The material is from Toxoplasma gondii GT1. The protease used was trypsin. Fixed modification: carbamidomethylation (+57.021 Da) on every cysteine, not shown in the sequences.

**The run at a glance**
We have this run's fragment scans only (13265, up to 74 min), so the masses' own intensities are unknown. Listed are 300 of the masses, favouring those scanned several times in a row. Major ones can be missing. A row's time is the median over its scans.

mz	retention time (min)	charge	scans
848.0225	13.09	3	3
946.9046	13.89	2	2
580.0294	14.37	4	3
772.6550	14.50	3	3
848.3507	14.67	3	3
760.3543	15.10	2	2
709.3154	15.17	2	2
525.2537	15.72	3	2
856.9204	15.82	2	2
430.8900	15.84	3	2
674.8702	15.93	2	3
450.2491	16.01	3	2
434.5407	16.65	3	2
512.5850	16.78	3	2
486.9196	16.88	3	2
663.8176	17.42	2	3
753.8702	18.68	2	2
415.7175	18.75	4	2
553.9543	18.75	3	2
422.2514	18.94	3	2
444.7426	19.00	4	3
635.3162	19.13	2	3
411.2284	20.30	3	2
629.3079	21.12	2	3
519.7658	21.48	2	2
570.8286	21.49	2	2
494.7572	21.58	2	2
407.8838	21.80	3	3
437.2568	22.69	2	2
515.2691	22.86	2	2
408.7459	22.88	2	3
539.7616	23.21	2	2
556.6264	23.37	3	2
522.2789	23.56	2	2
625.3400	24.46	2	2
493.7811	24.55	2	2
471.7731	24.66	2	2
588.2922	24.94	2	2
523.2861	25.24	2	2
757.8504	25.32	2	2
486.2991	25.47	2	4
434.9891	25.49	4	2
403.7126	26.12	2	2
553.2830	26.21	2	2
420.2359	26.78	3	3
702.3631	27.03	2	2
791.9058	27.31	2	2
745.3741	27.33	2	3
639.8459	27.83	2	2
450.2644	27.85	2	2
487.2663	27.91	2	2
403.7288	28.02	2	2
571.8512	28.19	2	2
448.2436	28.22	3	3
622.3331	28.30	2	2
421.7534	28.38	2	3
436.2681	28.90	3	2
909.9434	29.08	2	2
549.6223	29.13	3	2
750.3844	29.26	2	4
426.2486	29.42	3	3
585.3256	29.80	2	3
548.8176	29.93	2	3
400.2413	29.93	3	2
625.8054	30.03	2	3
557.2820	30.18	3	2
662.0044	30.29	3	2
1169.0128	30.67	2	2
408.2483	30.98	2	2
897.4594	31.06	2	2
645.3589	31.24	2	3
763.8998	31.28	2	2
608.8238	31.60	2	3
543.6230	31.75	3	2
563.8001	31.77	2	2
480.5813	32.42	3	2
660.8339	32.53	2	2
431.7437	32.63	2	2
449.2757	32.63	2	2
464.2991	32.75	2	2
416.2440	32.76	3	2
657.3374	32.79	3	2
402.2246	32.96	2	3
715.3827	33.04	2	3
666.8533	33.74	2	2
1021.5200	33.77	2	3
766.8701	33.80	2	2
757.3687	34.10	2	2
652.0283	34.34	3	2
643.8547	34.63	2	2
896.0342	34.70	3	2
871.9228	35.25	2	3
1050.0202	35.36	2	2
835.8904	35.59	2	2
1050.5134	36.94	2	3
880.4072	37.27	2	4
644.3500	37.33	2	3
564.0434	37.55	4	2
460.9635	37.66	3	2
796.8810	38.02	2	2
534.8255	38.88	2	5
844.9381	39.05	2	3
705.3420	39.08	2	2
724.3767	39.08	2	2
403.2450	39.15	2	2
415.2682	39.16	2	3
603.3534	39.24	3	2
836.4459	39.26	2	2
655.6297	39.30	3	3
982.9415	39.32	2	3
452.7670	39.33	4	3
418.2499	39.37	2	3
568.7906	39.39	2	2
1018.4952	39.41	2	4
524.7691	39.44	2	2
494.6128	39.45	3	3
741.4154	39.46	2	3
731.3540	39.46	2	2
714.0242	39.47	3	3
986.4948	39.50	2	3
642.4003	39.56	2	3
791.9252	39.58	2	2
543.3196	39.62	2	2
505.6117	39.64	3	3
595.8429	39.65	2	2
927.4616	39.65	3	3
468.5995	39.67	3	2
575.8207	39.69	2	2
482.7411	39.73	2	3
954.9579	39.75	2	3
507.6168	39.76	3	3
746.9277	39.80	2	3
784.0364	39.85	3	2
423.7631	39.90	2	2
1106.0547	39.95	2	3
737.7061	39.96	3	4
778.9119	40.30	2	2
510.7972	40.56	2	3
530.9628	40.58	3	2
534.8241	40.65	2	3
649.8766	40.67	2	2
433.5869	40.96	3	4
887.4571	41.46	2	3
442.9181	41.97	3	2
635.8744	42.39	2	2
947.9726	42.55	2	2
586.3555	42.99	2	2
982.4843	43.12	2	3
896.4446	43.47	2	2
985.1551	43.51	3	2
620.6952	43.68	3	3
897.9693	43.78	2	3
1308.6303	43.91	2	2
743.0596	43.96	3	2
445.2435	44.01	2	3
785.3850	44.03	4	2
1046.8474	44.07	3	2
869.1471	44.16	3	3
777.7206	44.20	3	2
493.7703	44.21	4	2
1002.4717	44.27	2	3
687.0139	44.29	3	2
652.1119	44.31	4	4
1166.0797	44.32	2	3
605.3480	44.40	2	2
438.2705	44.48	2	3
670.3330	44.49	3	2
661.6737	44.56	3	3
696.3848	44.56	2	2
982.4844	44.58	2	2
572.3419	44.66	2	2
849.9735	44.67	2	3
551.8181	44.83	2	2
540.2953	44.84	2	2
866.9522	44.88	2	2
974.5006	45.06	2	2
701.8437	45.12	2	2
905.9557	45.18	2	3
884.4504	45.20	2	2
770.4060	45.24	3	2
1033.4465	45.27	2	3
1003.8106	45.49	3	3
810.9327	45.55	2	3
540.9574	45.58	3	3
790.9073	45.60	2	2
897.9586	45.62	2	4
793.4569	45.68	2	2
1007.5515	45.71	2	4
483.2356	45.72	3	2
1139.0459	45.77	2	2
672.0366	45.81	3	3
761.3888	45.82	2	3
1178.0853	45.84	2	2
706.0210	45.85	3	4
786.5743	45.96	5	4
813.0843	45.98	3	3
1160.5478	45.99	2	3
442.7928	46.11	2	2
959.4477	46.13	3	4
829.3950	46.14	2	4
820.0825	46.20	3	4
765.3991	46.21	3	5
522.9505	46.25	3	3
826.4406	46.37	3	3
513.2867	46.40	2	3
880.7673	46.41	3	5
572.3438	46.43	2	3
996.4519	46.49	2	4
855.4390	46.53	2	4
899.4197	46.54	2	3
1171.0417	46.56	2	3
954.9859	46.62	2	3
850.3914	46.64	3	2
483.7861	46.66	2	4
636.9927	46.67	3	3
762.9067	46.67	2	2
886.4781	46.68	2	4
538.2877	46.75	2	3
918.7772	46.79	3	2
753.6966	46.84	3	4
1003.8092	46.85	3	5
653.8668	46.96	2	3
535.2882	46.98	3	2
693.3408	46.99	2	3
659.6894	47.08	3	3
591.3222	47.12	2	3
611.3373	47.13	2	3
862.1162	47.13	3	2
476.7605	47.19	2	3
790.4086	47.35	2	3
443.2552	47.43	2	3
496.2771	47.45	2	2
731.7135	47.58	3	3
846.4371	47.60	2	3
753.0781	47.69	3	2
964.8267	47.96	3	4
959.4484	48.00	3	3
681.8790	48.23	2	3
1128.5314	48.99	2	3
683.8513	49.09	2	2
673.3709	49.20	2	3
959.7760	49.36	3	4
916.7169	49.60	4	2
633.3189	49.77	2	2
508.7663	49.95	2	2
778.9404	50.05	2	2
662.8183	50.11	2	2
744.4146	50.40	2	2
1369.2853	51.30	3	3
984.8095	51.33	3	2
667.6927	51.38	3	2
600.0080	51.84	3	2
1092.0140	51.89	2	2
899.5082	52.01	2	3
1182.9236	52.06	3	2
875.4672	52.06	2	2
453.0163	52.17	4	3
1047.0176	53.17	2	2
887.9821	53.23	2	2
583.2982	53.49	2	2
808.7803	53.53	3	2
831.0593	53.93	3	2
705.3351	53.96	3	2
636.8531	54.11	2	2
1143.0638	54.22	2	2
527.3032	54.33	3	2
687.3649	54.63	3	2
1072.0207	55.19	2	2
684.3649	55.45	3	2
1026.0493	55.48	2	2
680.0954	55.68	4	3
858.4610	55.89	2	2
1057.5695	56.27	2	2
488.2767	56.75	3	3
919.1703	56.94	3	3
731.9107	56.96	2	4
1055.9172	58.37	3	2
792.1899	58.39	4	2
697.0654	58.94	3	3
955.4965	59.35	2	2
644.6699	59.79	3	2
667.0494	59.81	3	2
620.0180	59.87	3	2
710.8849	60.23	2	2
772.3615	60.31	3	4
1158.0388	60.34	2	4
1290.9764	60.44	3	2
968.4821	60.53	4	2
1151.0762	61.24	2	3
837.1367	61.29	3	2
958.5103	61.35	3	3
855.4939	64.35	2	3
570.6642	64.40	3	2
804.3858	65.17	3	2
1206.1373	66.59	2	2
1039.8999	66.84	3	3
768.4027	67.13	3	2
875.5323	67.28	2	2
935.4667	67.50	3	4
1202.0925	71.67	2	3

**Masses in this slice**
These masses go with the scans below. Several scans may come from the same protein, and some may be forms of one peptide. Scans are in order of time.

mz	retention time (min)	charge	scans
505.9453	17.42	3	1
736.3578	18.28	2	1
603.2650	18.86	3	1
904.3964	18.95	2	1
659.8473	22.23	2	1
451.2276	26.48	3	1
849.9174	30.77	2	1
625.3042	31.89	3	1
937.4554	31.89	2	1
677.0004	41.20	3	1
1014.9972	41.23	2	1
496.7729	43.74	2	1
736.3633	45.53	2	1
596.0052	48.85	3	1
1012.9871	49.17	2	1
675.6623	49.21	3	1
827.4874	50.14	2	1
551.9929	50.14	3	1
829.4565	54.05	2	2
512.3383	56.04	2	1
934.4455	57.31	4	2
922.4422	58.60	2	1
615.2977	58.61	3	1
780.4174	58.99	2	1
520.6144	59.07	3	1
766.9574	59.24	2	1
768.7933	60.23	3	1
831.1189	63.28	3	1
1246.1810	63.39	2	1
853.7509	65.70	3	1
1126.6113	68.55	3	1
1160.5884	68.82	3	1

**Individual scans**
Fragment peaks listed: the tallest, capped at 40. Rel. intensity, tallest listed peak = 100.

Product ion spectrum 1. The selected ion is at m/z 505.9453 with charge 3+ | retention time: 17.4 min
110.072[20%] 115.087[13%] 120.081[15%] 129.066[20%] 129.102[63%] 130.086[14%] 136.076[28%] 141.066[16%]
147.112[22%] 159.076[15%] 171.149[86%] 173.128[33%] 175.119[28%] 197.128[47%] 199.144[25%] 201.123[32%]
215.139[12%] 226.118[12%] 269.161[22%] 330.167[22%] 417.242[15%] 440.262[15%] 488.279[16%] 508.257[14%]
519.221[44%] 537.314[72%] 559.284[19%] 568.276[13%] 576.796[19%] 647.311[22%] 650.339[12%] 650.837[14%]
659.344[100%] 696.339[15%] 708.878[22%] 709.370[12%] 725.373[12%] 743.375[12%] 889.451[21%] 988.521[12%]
Peak labels:
y1-H2O	129.10
y1-NH3	130.09
y1	147.11
a2	171.15
int(SL-CO)	173.13
b2	199.14
int(SL)	201.12
int(SLE)	330.17
y4	519.22
y9(2+)	559.28
y5	647.31
y11-H2O(2+)	650.34
y11-H2O(2+) M+1	650.84
y11(2+)	659.34
y12(2+)	708.88
y7	889.45
y8	988.52
Match: VVSLEVNKKPCDK
Est. probability: 99%
Also possible: n/a

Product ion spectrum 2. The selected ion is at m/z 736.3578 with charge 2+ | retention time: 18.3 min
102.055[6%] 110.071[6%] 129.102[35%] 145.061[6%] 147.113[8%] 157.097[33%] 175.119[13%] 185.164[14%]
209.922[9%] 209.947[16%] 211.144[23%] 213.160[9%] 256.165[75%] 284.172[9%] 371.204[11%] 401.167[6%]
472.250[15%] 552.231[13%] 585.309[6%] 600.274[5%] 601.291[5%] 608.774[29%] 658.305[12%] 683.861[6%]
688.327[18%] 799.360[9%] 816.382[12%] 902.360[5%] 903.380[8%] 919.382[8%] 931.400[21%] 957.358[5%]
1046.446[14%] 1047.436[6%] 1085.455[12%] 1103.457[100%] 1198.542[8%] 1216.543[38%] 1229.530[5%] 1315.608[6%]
Peak labels:
E immonium	102.06
H immonium	110.07
a2	129.10
y1	147.11
b2	157.10
int(VL-CO)	185.16
int(VL)	213.16
b3	256.17
y2	284.17
y3	371.20
int(LGDD)	401.17
y4	472.25
y10(2+)	552.23
y5	601.29
y11(2+)	608.77
y12(2+)	658.31
y6	688.33
y7-NH3	799.36
y7	816.38
y8	931.40
y9	1046.45
y10-H2O	1085.46
y10	1103.46
y11-H2O	1198.54
y11	1216.54
y12	1315.61
Match: GVVLGDDQSETSHK
Est. probability: 99%
Also possible: n/a

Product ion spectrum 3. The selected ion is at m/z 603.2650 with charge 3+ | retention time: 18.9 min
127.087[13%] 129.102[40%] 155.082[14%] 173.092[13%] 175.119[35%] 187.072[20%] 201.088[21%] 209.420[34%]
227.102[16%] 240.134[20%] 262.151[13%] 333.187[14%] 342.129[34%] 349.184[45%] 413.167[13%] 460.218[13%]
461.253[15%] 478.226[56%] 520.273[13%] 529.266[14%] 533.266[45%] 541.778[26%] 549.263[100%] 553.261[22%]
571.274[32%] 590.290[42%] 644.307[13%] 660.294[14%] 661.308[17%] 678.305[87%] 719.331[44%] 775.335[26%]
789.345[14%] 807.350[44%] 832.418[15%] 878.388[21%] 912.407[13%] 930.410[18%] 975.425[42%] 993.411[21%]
Peak labels:
int(AE-CO)	173.09
y1	175.12
int(DA)	187.07
int(AE)	201.09
int(PE)	227.10
b2-H2O	240.13
y2	262.15
int(PED)	342.13
y3	349.18
int(PEDA)	413.17
y4-H2O	460.22
y4	478.23
y5	549.26
b5-H2O	571.27
y6-H2O	660.29
y6	678.31
y7-H2O	789.35
y7	807.35
y8	878.39
b8-H2O	912.41
b8	930.41
y9	993.41
Match: EKTETPEDAEEAESSR
Est. probability: 99%
Also possible: n/a

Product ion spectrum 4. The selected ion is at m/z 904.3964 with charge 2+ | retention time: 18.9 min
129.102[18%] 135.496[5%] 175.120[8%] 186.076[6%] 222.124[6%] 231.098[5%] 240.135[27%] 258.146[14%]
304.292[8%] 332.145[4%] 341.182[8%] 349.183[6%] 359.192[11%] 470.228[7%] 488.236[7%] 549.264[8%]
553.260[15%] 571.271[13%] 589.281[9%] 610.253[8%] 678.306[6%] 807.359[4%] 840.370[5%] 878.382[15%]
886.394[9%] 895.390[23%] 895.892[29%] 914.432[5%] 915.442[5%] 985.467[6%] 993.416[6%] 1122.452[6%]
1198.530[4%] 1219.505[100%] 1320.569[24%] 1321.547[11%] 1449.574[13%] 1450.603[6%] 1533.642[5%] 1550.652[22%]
Same neutral mass as scan 3, at another charge and at about the same time. Shared peaks include scan 3's y1, y3, y5, y6, y7, y8 and y9.
Peak labels:
y1	175.12
int(TE)	231.10
b2-H2O	240.14
b2	258.15
int(TET)	332.15
b3-H2O	341.18
y3	349.18
b3	359.19
b4-H2O	470.23
b4	488.24
y5	549.26
b5-H2O	571.27
b5	589.28
y11(2+)	610.25
y6	678.31
y7	807.36
y8	878.38
p-H2O(2+)	895.39
p-NH3(2+)	895.89
y9	993.42
y10	1122.45
y11	1219.51
y12	1320.57
y13	1449.57
y14-NH3	1533.64
y14	1550.65
Match: EKTETPEDAEEAESSR
Est. probability: 99%
Also possible: n/a

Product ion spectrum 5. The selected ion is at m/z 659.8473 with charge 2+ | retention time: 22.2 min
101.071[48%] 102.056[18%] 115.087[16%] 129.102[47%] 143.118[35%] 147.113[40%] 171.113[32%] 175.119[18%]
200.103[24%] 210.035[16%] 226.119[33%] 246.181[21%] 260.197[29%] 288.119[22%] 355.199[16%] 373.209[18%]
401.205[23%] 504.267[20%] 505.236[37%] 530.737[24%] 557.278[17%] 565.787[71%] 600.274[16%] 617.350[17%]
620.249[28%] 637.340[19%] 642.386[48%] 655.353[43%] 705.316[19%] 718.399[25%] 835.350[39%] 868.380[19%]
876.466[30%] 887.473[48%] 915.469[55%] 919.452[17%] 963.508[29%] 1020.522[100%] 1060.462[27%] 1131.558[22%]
Peak labels:
Q immonium	101.07
E immonium	102.06
y1-H2O	129.10
a2	143.12
y1	147.11
b2	171.11
y2	246.18
int(GTTL)	373.21
y4	504.27
y11-H2O(2+)	565.79
y5	617.35
y6	718.40
y8	876.47
y9	963.51
y10	1020.52
y11-NH3	1131.56
Match: VAQGSGTTLEEVK
Est. probability: 99%
Also possible: n/a

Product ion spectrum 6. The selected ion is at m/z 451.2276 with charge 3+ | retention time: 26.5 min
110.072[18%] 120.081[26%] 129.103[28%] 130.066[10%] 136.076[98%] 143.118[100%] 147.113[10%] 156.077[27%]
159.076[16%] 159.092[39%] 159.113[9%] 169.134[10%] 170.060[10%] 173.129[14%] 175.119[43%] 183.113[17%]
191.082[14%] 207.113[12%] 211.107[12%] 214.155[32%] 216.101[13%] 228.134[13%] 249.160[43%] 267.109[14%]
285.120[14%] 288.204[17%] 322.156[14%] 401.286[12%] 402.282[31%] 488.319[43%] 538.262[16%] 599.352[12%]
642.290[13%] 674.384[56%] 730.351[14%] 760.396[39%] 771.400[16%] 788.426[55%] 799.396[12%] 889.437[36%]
Peak labels:
y1-H2O	129.10
Y immonium	136.08
y1	147.11
W immonium	159.09
a2	249.16
y3	402.28
y8(2+)	538.26
y6	760.40
y7	889.44
Match: LYWENEDVRK
Est. probability: 99%
Also possible: n/a

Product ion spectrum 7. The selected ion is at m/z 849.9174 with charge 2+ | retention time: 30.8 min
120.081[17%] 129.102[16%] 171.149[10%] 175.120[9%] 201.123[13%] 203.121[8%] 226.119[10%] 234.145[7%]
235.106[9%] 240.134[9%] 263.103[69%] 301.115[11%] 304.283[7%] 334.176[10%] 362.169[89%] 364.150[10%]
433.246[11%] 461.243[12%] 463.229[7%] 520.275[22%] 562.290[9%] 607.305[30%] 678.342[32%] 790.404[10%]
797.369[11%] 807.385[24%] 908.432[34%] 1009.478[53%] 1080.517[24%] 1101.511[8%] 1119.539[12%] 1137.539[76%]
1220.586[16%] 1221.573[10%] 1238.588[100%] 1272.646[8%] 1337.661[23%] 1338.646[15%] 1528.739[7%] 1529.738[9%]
Peak labels:
F immonium	120.08
y1-H2O	129.10
int(VT)	201.12
y2	234.15
a2	235.11
b2	263.10
a3	334.18
b3	362.17
a4	433.25
b4	461.24
y6	520.28
b5	562.29
y7	607.31
y8	678.34
y9	807.39
y10	908.43
y11	1009.48
y12	1080.52
y13-H2O	1119.54
y13	1137.54
y14-H2O	1220.59
y14	1238.59
y15	1337.66
Match: FDVVTGATTEASGTGASK
Est. probability: 99%
Also possible: n/a

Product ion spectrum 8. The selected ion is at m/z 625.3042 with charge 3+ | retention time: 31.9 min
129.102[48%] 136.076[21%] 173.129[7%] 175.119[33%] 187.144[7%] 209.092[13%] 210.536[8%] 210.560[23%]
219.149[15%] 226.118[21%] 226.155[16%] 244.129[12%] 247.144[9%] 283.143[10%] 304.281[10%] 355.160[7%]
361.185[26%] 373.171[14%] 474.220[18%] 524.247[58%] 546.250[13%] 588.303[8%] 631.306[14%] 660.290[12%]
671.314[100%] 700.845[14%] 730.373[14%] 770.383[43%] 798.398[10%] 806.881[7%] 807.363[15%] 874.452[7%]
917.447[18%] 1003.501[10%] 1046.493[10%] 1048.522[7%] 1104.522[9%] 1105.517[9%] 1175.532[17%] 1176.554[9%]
Peak labels:
Y immonium	136.08
y1	175.12
int(FV-CO)	219.15
b2-H2O	226.12
int(PK)	226.16
b2	244.13
int(FV)	247.14
b3-H2O	355.16
y3	361.19
b3	373.17
b4	474.22
y4	524.25
int(PKEEF)	631.31
y5	671.31
y11(2+)	700.85
int(PKEEFV)	730.37
y6	770.38
y13-H2O(2+)	806.88
y7	917.45
y8	1046.49
b9	1104.52
b9 M+1	1105.52
y9	1175.53
Match: DKETPKEEFVFYADR
Est. probability: 99%
Also possible: n/a

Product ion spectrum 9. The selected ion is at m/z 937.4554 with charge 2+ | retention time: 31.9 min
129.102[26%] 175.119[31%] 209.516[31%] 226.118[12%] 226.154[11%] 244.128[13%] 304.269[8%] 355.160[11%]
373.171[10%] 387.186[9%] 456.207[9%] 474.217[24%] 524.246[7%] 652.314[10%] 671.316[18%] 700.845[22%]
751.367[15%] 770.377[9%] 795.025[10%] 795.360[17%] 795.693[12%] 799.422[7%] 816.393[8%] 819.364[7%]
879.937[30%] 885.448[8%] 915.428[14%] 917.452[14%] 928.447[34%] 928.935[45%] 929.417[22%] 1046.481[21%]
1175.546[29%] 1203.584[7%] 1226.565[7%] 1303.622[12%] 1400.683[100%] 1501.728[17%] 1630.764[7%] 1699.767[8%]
Same neutral mass as scan 8, in a different charge state and at about the same time. The peaks in common include that scan's y1, y4, y5, y6, y7, y8, y9 and y11(2+).
Peak labels:
y1	175.12
b2-H2O	226.12
int(PK)	226.15
b2	244.13
b3-H2O	355.16
b3	373.17
int(KEE)	387.19
b4-H2O	456.21
b4	474.22
y4	524.25
y10(2+)	652.31
y5	671.32
y11(2+)	700.85
y12(2+)	751.37
y6	770.38
y14(2+)	879.94
y7	917.45
p-H2O(2+)	928.45
p-NH3(2+)	928.94
y8	1046.48
y9	1175.55
b10	1203.58
y10	1303.62
y11	1400.68
y12	1501.73
y13	1630.76
b14	1699.77
Match: DKETPKEEFVFYADR
Est. probability: 99%
Also possible: n/a

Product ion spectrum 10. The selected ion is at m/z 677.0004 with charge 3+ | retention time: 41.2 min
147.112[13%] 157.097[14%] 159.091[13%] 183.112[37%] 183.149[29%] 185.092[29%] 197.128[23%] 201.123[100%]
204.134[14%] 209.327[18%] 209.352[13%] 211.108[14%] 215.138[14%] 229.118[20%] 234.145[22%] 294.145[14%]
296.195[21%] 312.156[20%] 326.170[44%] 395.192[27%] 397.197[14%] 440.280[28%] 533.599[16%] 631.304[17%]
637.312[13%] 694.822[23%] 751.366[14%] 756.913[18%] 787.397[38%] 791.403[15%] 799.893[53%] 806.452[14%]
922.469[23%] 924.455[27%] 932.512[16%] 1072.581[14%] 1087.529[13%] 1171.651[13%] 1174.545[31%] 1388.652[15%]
Peak labels:
y1	147.11
int(GV)	157.10
a2	201.12
b2-H2O	211.11
b2	229.12
y2	234.15
b3-H2O	312.16
int(PLD)	326.17
y5	631.30
y11(2+)	637.31
y12(2+)	694.82
y13(2+)	751.37
y7	787.40
y14(2+)	799.89
y8	924.46
y9	1087.53
y10	1174.55
y12	1388.65
Match: EVTTPLDVSYHGVSFYSK
Est. probability: 99%
Also possible: n/a

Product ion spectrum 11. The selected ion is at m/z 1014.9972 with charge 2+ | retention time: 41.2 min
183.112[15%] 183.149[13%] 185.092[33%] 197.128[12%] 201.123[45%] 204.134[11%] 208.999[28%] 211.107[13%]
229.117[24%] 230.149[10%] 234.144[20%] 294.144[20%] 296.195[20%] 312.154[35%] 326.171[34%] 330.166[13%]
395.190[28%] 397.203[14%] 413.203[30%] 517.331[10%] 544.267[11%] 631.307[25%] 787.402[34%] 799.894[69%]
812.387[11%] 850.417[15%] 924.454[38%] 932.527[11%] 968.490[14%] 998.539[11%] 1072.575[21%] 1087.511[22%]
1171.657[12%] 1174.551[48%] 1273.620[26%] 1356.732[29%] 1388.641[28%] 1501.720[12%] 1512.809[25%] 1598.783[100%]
The same neutral mass as scan 10, at another charge and at about the same time. Shared peaks include that scan's y2, y5, y7, y8, y9, y10, y12 and y14(2+).
Peak labels:
a2	201.12
b2-H2O	211.11
b2	229.12
y2	234.14
b3-H2O	312.15
int(PLD)	326.17
b3	330.17
y3	397.20
b4-H2O	413.20
y4	544.27
y5	631.31
y7	787.40
y14(2+)	799.89
y15(2+)	850.42
y8	924.45
y9	1087.51
y10	1174.55
y11	1273.62
y12	1388.64
y13	1501.72
y14	1598.78
Match: EVTTPLDVSYHGVSFYSK
Est. probability: 99%
Also possible: n/a

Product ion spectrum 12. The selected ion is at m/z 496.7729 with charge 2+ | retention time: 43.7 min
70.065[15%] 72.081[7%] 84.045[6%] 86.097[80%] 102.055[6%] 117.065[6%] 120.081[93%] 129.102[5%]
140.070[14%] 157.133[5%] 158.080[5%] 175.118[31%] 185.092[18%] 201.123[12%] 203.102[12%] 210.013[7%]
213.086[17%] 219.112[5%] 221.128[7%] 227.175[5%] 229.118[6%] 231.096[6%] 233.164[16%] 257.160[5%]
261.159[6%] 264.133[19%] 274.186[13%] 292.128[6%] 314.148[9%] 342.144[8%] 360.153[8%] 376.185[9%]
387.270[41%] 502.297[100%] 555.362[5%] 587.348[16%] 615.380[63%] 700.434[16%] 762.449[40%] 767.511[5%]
Peak labels:
V immonium	72.08
E-H2O immonium	84.05
L/I immonium	86.10
a1	102.06
F immonium	120.08
y1	175.12
int(LD-CO)	201.12
a2	203.10
b2-H2O	213.09
int(LD)	229.12
b2	231.10
int(FL-CO)	233.16
y2-NH3	257.16
int(FL)	261.16
y2	274.19
b3-H2O	360.15
int(FLD)	376.19
y3	387.27
y4	502.30
y5	615.38
y6	762.45
Match: ETFLDLVR
Est. probability: 99%
Also possible: n/a

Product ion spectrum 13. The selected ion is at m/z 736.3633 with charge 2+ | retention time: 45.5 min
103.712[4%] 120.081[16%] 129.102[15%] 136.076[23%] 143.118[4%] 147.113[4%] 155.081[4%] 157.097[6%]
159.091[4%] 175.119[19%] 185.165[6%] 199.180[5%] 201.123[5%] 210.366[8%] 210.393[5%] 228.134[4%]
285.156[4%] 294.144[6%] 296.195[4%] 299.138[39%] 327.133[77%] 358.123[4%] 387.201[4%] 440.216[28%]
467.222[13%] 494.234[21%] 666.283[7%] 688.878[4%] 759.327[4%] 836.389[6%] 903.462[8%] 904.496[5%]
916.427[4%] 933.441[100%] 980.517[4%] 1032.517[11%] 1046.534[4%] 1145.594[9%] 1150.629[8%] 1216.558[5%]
Peak labels:
F immonium	120.08
Y immonium	136.08
int(PG)	155.08
y1	175.12
int(GIG)	228.13
a2	299.14
b2	327.13
b3	440.22
y9(2+)	467.22
y4	494.23
y6	666.28
y8	836.39
y9	933.44
y10	1032.52
y11	1145.59
Match: YYIVPGIGDFGDR
Est. probability: 99%
Also possible: n/a

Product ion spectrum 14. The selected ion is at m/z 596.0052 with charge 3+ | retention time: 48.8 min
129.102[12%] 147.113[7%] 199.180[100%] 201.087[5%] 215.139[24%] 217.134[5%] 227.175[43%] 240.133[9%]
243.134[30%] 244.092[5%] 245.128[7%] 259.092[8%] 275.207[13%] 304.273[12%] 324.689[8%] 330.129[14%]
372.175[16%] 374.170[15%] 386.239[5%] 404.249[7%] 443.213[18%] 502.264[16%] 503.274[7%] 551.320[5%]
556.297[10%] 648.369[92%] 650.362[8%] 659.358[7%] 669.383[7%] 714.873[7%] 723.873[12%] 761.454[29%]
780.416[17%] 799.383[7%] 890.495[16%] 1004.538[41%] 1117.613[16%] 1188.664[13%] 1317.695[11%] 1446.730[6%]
Peak labels:
y1-H2O	129.10
y1	147.11
a2	199.18
int(EA)	201.09
int(IE-CO)	215.14
int(PF-CO)	217.13
b2	227.18
int(IE)	243.13
int(NE)	244.09
int(PF)	245.13
int(EE)	259.09
y2	275.21
y5(2+)	324.69
int(EEA)	330.13
int(IEE)	372.18
int(PFE)	374.17
y3-H2O	386.24
y3	404.25
int(IEEA)	443.21
int(PFEK)	502.26
y4	551.32
y5	648.37
y11(2+)	659.36
b6	669.38
y12-H2O(2+)	714.87
y12(2+)	723.87
y6	761.45
y13(2+)	780.42
y7	890.50
y8	1004.54
y9	1117.61
y10	1188.66
y11	1317.70
y12	1446.73
Match: LLIEEALNELPFEKK
Est. probability: 99%
Also possible: n/a

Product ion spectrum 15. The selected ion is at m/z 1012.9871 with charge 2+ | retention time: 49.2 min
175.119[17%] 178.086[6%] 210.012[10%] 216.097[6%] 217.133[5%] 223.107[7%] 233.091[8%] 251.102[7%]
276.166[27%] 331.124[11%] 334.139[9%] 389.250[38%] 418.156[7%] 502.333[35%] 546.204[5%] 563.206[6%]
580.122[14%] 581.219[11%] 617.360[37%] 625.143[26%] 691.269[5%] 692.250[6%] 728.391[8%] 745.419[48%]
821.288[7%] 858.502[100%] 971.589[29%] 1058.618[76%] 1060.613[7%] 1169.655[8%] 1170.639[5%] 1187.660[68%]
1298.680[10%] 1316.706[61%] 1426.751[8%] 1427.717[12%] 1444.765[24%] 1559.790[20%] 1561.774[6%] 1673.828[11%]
Peak labels:
y1	175.12
int(TN)	216.10
a2	223.11
b2-H2O	233.09
b2	251.10
y2	276.17
int(TND)	331.12
b3-H2O	334.14
y3	389.25
int(STND)	418.16
y4	502.33
b5-H2O	563.21
b5	581.22
y5	617.36
b6-H2O	691.27
b6-NH3	692.25
y6-NH3	728.39
y6	745.42
b7-NH3	821.29
y7	858.50
y8	971.59
y9	1058.62
y10-H2O	1169.66
y10-NH3	1170.64
y10	1187.66
y11	1316.71
y12-H2O	1426.75
y12	1444.77
y13	1559.79
y14	1673.83
Match: YSTNDQEESILQDIITR
Est. probability: 99%
Also possible: n/a

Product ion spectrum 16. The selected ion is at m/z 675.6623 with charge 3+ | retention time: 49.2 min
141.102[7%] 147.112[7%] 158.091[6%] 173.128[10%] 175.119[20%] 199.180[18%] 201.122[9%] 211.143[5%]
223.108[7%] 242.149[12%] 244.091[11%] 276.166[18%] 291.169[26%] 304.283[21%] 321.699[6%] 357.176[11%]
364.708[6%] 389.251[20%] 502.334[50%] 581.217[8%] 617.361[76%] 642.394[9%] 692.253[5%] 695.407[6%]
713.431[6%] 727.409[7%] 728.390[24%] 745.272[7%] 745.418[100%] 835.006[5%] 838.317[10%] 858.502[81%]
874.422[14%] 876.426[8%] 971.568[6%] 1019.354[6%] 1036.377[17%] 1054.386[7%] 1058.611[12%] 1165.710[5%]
The same neutral mass as scan 15, in a different charge state and at about the same time. Shared peaks include scan 15's y1, y2, y3, y4, y5, y6, y7 and y9.
Peak labels:
y1-NH3	158.09
int(SI-CO)	173.13
y1	175.12
int(SI)	201.12
a2	223.11
int(LQ)	242.15
int(DQ)	244.09
y2	276.17
int(LQD)	357.18
y3	389.25
y4	502.33
b5	581.22
y5	617.36
b6-NH3	692.25
y6-H2O	727.41
y6-NH3	728.39
y6	745.42
b7	838.32
y7	858.50
b9-H2O	1036.38
b9	1054.39
y9	1058.61
Match: YSTNDQEESILQDIITR
Est. probability: 99%
Also possible: n/a

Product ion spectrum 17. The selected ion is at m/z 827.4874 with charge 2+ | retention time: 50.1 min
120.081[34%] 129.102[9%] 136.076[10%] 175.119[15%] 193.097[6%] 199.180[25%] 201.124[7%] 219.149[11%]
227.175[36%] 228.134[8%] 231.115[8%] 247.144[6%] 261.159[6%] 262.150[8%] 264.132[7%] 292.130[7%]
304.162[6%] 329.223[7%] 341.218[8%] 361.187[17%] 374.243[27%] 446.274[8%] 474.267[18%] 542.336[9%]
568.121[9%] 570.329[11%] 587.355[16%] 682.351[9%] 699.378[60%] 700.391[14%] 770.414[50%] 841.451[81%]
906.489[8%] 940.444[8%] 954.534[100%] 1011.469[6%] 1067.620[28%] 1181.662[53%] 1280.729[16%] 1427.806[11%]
Peak labels:
F immonium	120.08
y1	175.12
a2	199.18
int(FV-CO)	219.15
b2	227.18
int(NI)	228.13
int(FV)	247.14
int(IF)	261.16
y2	304.16
int(NIL)	341.22
int(FVN)	361.19
b3	374.24
y4	474.27
b5-NH3	570.33
b5	587.36
y6-NH3	682.35
y6	699.38
y7	770.41
y8	841.45
y9	954.53
y10	1067.62
y11	1181.66
y12	1280.73
y13	1427.81
Match: IIFVNILAAPQGIER
Est. probability: 99%
Also possible: n/a

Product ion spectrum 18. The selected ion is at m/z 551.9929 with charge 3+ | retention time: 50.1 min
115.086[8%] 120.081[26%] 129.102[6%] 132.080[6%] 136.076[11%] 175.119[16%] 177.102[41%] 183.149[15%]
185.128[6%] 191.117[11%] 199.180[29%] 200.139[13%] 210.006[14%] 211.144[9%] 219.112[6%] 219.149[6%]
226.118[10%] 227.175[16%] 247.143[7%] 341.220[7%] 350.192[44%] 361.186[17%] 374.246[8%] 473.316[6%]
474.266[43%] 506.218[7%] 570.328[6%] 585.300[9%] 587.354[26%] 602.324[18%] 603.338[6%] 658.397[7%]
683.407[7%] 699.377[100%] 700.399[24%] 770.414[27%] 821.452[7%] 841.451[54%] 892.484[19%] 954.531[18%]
Same neutral mass as scan 17, at another charge and at about the same time. Shared peaks include scan 17's b3, b5, y1, y4, y6, y7, y8 and y9.
Peak labels:
F immonium	120.08
y1	175.12
int(LA)	185.13
a2	199.18
int(FV-CO)	219.15
int(PQ)	226.12
b2	227.18
int(FV)	247.14
int(NIL)	341.22
y6(2+)	350.19
int(FVN)	361.19
b3	374.25
b4	473.32
y4	474.27
b5-NH3	570.33
y5-NH3	585.30
b5	587.35
y5	602.32
b6-NH3	683.41
y6	699.38
y7	770.41
y8	841.45
y9	954.53
Match: IIFVNILAAPQGIER
Est. probability: 99%
Also possible: n/a

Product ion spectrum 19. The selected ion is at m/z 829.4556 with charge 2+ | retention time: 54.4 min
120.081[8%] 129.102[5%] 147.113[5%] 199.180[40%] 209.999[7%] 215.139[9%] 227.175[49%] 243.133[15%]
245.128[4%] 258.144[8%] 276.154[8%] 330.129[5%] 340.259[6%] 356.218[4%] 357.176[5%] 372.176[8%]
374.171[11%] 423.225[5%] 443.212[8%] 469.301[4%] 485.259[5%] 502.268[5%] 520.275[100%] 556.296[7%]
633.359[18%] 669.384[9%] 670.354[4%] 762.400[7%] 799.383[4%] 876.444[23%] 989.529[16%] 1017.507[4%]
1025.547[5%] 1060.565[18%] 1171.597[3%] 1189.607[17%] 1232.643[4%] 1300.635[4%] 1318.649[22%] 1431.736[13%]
Against scan 14, this peptide measures about 128.10 Da lighter. Recurring here: that scan's b2, b6 and y1. Shifted by that mass: scan 14's y3 to 276.15 (y2 here), y4 to 423.23 (y3 here), y5 to 520.28 (y4 here), y6 to 633.36 (y5 here), y7 to 762.40 (y6 here).
Peak labels:
F immonium	120.08
y1-H2O	129.10
y1	147.11
a2	199.18
int(IE-CO)	215.14
b2	227.18
int(IE)	243.13
int(PF)	245.13
y2-H2O	258.14
y2	276.15
int(EEA)	330.13
b3	340.26
int(LIE)	356.22
int(LNE)	357.18
int(IEE)	372.18
int(PFE)	374.17
y3	423.23
int(IEEA)	443.21
b4	469.30
int(LIEE)	485.26
y4-H2O	502.27
y4	520.28
y5	633.36
b6	669.38
y6	762.40
y7	876.44
y8	989.53
b9	1025.55
y9	1060.57
y10-H2O	1171.60
y10	1189.61
y11-H2O	1300.64
y11	1318.65
y12	1431.74
Match: LLIEEALNELPFEK
Est. probability: 99%
Also possible: n/a

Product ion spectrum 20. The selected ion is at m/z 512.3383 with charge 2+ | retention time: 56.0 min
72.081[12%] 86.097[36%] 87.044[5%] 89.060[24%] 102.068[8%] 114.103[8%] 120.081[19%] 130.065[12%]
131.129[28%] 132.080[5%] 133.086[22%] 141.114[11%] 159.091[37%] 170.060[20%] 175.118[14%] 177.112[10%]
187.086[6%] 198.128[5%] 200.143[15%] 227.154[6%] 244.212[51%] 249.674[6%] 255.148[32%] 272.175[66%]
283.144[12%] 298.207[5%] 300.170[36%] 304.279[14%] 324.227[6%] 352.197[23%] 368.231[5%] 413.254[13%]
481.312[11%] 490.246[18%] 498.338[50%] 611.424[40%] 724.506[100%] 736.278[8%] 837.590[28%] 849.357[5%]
Peak labels:
L/I immonium	86.10
W immonium	159.09
y1	175.12
y4(2+)	249.67
a2	272.18
b2	300.17
int(LLP)	324.23
b3	413.25
y4-NH3	481.31
y4	498.34
y5	611.42
y6	724.51
y7	837.59
Match: WLLLPLLR
Est. probability: 99%
Also possible: n/a

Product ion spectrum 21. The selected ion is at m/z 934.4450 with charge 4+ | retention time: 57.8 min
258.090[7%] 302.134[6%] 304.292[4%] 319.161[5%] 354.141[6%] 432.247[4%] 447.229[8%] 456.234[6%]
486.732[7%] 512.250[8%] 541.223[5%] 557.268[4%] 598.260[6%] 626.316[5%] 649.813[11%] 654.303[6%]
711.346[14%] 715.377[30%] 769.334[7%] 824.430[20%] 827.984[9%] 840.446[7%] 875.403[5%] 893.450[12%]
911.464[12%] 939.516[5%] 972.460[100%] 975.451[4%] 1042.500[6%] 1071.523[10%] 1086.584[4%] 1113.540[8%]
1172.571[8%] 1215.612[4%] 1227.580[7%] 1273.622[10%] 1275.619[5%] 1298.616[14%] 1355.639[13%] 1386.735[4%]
Peak labels: none made
Match: not identified

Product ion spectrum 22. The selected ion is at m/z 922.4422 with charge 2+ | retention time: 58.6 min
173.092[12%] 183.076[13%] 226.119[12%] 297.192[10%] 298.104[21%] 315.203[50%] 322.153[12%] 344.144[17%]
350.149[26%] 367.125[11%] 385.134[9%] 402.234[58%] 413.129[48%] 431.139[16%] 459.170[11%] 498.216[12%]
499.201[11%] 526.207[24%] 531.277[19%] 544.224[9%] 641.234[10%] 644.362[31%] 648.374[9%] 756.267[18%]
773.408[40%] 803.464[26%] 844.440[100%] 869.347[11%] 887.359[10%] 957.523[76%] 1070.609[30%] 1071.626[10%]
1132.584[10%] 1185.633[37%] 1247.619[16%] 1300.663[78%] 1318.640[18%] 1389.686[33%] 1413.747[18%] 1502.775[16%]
Peak labels:
a2	173.09
b2-H2O	183.08
y3-H2O	297.19
b3-H2O	298.10
y3	315.20
int(DDL)	344.14
y4	402.23
b4-H2O	413.13
b4	431.14
int(DDLD)	459.17
y5	531.28
b5	544.22
y6	644.36
b7-H2O	756.27
y7	773.41
y8	844.44
b8-H2O	869.35
b8	887.36
y9	957.52
y10	1070.61
y11	1185.63
y12	1300.66
y13	1413.75
Match: EADDLDDLLAELESPAK
Est. probability: 99%
Also possible: n/a

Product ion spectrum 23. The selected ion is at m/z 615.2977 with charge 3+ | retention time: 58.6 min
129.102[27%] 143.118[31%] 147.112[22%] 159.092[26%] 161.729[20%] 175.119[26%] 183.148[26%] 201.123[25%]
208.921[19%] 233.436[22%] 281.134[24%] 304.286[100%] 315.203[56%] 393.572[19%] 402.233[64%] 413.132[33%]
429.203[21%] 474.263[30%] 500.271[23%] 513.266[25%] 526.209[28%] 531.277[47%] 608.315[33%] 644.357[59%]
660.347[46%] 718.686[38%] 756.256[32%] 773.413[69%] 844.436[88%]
Same neutral mass as scan 22, in a different charge state and at about the same time. The peaks in common include that scan's y3, y4, y5, y6 and y8.
Peak labels:
y1-H2O	129.10
y1	147.11
y2-NH3	201.12
y3	315.20
y4	402.23
b4-H2O	413.13
y5-H2O	513.27
b5-H2O	526.21
y5	531.28
y6	644.36
b7-H2O	756.26
y8	844.44
Match: EADDLDDLLAELESPAK
Est. probability: 90%
Also possible: n/a

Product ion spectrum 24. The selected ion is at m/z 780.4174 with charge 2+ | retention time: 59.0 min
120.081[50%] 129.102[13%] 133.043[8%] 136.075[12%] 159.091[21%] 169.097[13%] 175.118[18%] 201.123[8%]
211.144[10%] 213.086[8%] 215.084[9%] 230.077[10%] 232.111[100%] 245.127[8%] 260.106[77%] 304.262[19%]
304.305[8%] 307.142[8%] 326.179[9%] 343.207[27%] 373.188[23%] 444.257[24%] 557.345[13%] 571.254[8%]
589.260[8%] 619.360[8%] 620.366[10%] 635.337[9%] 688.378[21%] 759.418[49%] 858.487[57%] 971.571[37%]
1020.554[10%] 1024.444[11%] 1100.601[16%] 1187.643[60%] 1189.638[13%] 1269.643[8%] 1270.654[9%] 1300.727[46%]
Peak labels:
a1	133.04
int(PA)	169.10
y1	175.12
int(IS)	201.12
a2	232.11
b2	260.11
y3-NH3	326.18
y3	343.21
b3	373.19
y4	444.26
y5	557.35
b5-H2O	571.25
b5	589.26
y6	688.38
y7	759.42
y8	858.49
y9	971.57
y10	1100.60
y11	1187.64
y12	1300.73
Match: CVISEIVAMLTPAR
Est. probability: 99%
Also possible: n/a

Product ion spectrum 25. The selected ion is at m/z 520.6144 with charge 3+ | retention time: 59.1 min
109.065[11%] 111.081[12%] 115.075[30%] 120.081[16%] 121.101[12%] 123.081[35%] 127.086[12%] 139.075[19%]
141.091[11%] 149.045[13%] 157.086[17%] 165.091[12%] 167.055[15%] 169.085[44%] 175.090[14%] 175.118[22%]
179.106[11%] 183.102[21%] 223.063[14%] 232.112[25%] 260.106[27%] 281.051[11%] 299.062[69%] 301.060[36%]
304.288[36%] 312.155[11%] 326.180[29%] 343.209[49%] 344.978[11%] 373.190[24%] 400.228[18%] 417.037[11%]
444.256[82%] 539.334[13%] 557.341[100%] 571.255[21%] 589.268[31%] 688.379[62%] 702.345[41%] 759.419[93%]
Same neutral mass as scan 24, in a different charge state and at about the same time. Shared peaks include scan 24's b3, b5, y1, y3, y4, y5, y6 and y7.
Peak labels:
y1	175.12
a2	232.11
b2	260.11
y3-NH3	326.18
y3	343.21
b3	373.19
y4	444.26
y5-H2O	539.33
y5	557.34
b5-H2O	571.26
b5	589.27
y6	688.38
b6	702.35
y7	759.42
Match: CVISEIVAMLTPAR
Est. probability: 99%
Also possible: n/a

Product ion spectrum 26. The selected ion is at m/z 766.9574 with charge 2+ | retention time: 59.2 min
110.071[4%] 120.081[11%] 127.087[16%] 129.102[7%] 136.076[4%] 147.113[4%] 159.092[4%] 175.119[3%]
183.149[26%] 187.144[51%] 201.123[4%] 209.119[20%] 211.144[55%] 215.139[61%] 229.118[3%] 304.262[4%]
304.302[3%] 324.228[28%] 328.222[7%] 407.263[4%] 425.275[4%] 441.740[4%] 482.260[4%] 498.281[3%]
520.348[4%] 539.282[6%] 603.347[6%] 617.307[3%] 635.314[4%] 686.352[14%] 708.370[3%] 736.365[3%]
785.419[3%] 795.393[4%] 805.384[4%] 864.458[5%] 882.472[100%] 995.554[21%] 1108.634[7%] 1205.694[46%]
Peak labels:
F immonium	120.08
y1-H2O	129.10
y1	147.11
int(LP-CO)	183.15
a2	187.14
int(LP)	211.14
b2	215.14
int(LLP)	324.23
b3	328.22
b4-H2O	407.26
b4	425.28
y8(2+)	441.74
y4	482.26
y9(2+)	498.28
b5-H2O	520.35
y5	539.28
y11(2+)	603.35
int(PVFGSF)	635.31
y6	686.35
y7	785.42
y8-H2O	864.46
y8	882.47
y9	995.55
y10	1108.63
y11	1205.69
Match: TLLPLLPVFGSFTK
Est. probability: 99%
Also possible: n/a

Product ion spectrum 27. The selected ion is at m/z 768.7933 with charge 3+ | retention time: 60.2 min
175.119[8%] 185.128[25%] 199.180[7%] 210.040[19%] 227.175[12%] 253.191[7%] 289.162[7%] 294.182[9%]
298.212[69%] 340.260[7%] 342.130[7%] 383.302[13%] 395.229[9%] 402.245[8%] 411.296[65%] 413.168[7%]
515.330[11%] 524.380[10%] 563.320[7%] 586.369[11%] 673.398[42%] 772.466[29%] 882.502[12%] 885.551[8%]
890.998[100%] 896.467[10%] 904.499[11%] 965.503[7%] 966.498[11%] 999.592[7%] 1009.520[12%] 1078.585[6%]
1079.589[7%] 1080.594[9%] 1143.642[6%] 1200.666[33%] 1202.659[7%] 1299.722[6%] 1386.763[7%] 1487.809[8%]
Peak labels:
y1	175.12
b2	185.13
int(II-CO)	199.18
int(II)	227.18
y2	289.16
int(PPV)	294.18
b3	298.21
int(IIL)	340.26
a4	383.30
int(PPVT)	395.23
y3	402.25
b4	411.30
y4	515.33
b5	524.38
y11-H2O(2+)	563.32
y5	586.37
y6	673.40
y7	772.47
y8	885.55
y18(2+)	891.00
y9	999.59
y11	1143.64
y12	1200.67
y14	1386.76
y15	1487.81
Match: AIILIPPVTSVGGSNLVSALLNR
Est. probability: 99%
Also possible: n/a

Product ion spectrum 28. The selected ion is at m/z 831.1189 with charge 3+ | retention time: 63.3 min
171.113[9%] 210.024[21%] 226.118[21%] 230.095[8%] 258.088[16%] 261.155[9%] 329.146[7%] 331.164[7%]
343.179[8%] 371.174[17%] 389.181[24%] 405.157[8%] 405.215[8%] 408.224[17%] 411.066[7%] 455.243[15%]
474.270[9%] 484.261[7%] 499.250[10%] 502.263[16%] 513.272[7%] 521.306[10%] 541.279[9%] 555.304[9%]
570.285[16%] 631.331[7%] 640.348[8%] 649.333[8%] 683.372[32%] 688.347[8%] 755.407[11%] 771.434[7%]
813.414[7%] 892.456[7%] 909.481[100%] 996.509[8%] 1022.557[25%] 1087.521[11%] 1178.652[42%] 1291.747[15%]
Peak labels:
b2	171.11
int(PQ)	226.12
int(PC-CO)	230.10
int(PC)	258.09
y2	261.16
int(AQE)	329.15
int(PCI)	371.17
int(PQY)	389.18
int(FPC)	405.16
int(QYI)	405.22
y3	408.22
y7(2+)	455.24
int(PCIL)	484.26
b5	499.25
int(LPQY)	502.26
y4	521.31
int(PCILG)	541.28
b6	570.29
int(PCILGV)	640.35
int(PQYIF)	649.33
b7	683.37
b8-NH3	813.41
y7-NH3	892.46
y7	909.48
y8	1022.56
b10	1087.52
y10	1178.65
y11	1291.75
Match: AVAQEAIFPCILGVLPQYIFNK
Est. probability: 99%
Also possible: n/a

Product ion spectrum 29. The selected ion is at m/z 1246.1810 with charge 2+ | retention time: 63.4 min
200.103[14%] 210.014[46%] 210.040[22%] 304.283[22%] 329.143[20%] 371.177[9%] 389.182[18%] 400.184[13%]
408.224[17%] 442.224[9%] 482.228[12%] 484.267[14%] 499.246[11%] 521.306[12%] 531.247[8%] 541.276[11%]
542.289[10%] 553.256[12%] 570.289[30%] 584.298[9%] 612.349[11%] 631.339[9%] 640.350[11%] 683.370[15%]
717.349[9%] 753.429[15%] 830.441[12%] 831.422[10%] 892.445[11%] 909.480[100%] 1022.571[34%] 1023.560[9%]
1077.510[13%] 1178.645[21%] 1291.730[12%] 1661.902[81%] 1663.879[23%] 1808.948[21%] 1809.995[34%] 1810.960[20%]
The same neutral mass as scan 28, in a different charge state and at about the same time. Shared peaks include that scan's b6, b7, y3, y4, y7, y8, y10 and y11.
Peak labels:
int(AQ)	200.10
int(AQE)	329.14
int(PQY)	389.18
int(AQEA)	400.18
y3	408.22
b5-NH3	482.23
b5	499.25
y4	521.31
int(PCILG)	541.28
a6	542.29
b6-NH3	553.26
b6	570.29
int(PCILGV)	640.35
b7	683.37
b8	830.44
y7-NH3	892.45
y7	909.48
y8	1022.57
y10	1178.65
y11	1291.73
y14	1661.90
y15	1808.95
Match: AVAQEAIFPCILGVLPQYIFNK
Est. probability: 90%
Also possible: n/a

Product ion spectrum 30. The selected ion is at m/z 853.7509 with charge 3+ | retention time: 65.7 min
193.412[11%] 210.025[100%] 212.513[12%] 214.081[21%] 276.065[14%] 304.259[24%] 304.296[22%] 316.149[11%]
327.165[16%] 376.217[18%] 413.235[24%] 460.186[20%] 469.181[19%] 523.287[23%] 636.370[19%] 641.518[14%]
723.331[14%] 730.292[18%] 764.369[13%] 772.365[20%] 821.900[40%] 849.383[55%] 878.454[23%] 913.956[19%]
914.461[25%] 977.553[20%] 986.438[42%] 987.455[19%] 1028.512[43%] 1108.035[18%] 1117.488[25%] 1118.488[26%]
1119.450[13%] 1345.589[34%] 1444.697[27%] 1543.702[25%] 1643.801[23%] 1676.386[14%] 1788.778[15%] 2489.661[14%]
Peak labels:
b3-H2O	214.08
b4-H2O	327.17
int(DLAI)	413.24
int(CDLA)	460.19
y13(2+)	772.37
y14(2+)	821.90
y7	849.38
y15(2+)	878.45
y16(2+)	913.96
y16(2+) M+1	914.46
y8	986.44
y19(2+)	1108.04
y9	1117.49
y9 M+1	1118.49
y11	1345.59
y13	1543.70
Match: GSSLCDLAIVVVDIMHGMEQQTR
Est. probability: 90%
Also possible: n/a

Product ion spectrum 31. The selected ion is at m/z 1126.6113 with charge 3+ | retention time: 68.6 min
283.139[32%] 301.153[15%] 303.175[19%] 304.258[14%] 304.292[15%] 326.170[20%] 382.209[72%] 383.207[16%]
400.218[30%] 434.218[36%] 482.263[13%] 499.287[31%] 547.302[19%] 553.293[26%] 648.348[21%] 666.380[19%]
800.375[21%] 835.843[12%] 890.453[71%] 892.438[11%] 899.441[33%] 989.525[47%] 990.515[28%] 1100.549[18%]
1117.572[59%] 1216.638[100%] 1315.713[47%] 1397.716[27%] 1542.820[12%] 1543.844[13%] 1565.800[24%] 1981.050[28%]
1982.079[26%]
Peak labels:
b3-H2O	283.14
b3	301.15
y2	303.18
int(PDL)	326.17
b4-H2O	382.21
b4	400.22
y3	434.22
b5-NH3	482.26
b5	499.29
y4	547.30
int(PDLLN)	553.29
y5	648.35
int(PDLLNL)	666.38
y7	890.45
y8	989.53
y9-NH3	1100.55
y9	1117.57
y10	1216.64
y11	1315.71
b15	1397.72
y13	1542.82
y17	1981.05
Match: NVSVVPTSAVTGEGVPDLLNLVVQVNQTLMQR
Est. probability: 90%
Also possible: n/a

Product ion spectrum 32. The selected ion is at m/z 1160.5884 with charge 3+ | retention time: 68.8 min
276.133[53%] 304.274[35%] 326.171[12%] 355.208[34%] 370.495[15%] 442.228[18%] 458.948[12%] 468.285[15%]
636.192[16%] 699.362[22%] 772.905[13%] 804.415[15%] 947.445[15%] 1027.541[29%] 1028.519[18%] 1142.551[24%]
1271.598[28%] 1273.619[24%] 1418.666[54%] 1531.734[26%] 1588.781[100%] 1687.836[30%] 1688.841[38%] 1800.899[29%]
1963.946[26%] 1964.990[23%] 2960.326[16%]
Peak labels:
b2	276.13
y3	355.21
int(ALQE)	442.23
y4	468.29
y6	699.36
b8	804.42
y9	1027.54
b10-NH3	1028.52
y10	1142.55
y11	1271.60
y23-NH3(2+)	1273.62
y12	1418.67
y13	1531.73
y14	1588.78
y15	1687.84
y15 M+1	1688.84
y16	1800.90
y17	1963.95
Match: FQSSAVLALQEAAEAYLVGLFEDTNLCAIHAK
Est. probability: 90%
Also possible: n/a

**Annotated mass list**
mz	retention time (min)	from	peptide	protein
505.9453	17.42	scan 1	VVSLEVNKKPCDK	Eukaryotic translation initiation factor 5B (S7UR99)
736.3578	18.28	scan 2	GVVLGDDQSETSHK	Eukaryotic translation initiation factor 5B (S7UR99)
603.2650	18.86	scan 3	EKTETPEDAEEAESSR	Eukaryotic translation initiation factor 5B (S7UR99)
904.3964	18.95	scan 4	EKTETPEDAEEAESSR	Eukaryotic translation initiation factor 5B (S7UR99)
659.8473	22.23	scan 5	VAQGSGTTLEEVK	signal-recognition-particle GTPase (S7UTJ4)
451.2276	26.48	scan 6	LYWENEDVRK	Eukaryotic translation initiation factor 5B (S7UR99)
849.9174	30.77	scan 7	FDVVTGATTEASGTGASK	signal-recognition-particle GTPase (S7UTJ4)
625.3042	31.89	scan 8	DKETPKEEFVFYADR	uprt
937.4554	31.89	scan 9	DKETPKEEFVFYADR	uprt
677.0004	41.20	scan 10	EVTTPLDVSYHGVSFYSK	uprt
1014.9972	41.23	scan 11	EVTTPLDVSYHGVSFYSK	uprt
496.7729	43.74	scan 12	ETFLDLVR	Aldehyde dehydrogenase (S7UXI8)
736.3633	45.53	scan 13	YYIVPGIGDFGDR	uprt
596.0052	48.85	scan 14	LLIEEALNELPFEKK	uprt
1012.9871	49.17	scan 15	YSTNDQEESILQDIITR	uprt
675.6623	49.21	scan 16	YSTNDQEESILQDIITR	uprt
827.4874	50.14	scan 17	IIFVNILAAPQGIER	uprt
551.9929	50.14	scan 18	IIFVNILAAPQGIER	uprt
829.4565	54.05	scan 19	LLIEEALNELPFEK	uprt
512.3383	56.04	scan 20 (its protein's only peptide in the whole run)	WLLLPLLR	Phosphoglycerate mutase family protein (S7UNF6) (rests on one peptide)
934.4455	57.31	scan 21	no label	-
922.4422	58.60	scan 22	EADDLDDLLAELESPAK	Eukaryotic translation initiation factor 5B (S7UR99)
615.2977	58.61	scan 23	EADDLDDLLAELESPAK	Eukaryotic translation initiation factor 5B (S7UR99)
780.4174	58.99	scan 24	CVISEIVAMLTPAR	signal-recognition-particle GTPase (S7UTJ4)
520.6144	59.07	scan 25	CVISEIVAMLTPAR	signal-recognition-particle GTPase (S7UTJ4)
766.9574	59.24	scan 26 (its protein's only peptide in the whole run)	TLLPLLPVFGSFTK	Putative septum formation protein maf (S7UGJ6) (rests on one peptide)
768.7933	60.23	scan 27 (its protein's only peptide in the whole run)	AIILIPPVTSVGGSNLVSALLNR	RNA polymerase II accessory factor CDC73 (S7UH85) (rests on one peptide)
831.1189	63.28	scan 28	AVAQEAIFPCILGVLPQYIFNK	Eukaryotic translation initiation factor 5B (S7UR99)
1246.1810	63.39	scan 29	AVAQEAIFPCILGVLPQYIFNK	Eukaryotic translation initiation factor 5B (S7UR99)
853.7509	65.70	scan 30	GSSLCDLAIVVVDIMHGMEQQTR	Eukaryotic translation initiation factor 5B (S7UR99)
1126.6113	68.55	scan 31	NVSVVPTSAVTGEGVPDLLNLVVQVNQTLMQR	Eukaryotic translation initiation factor 5B (S7UR99)
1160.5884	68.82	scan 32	FQSSAVLALQEAAEAYLVGLFEDTNLCAIHAK	Histone H3 (A0A125YSM0)

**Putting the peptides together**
- Scans 1, 2, 3, 4, 6, 22, 23, 28, 29, 30 and 31: 8 peptides of Eukaryotic translation initiation factor 5B (TGGT1_214270, S7UR99). These scans cover residues 225-241, 410-423, 439-454, 633-655, 725-766, 1012-1033 and 1067-1079 of its 1146 residues.
- Scans 5, 7, 24 and 25: 3 peptides of signal-recognition-particle GTPase (TGGT1_313100, S7UTJ4). These scans cover residues 109-126, 150-163 and 474-486 of its 582 residues.
- Scans 8, 9, 10, 11, 13, 14, 15, 16, 17, 18 and 19: 7 peptides of Uracil phosphoribosyltransferase (uprt, Q26998). These scans cover residues 16-32, 54-68, 72-104, 190-204 and 227-239 of its 244 residues.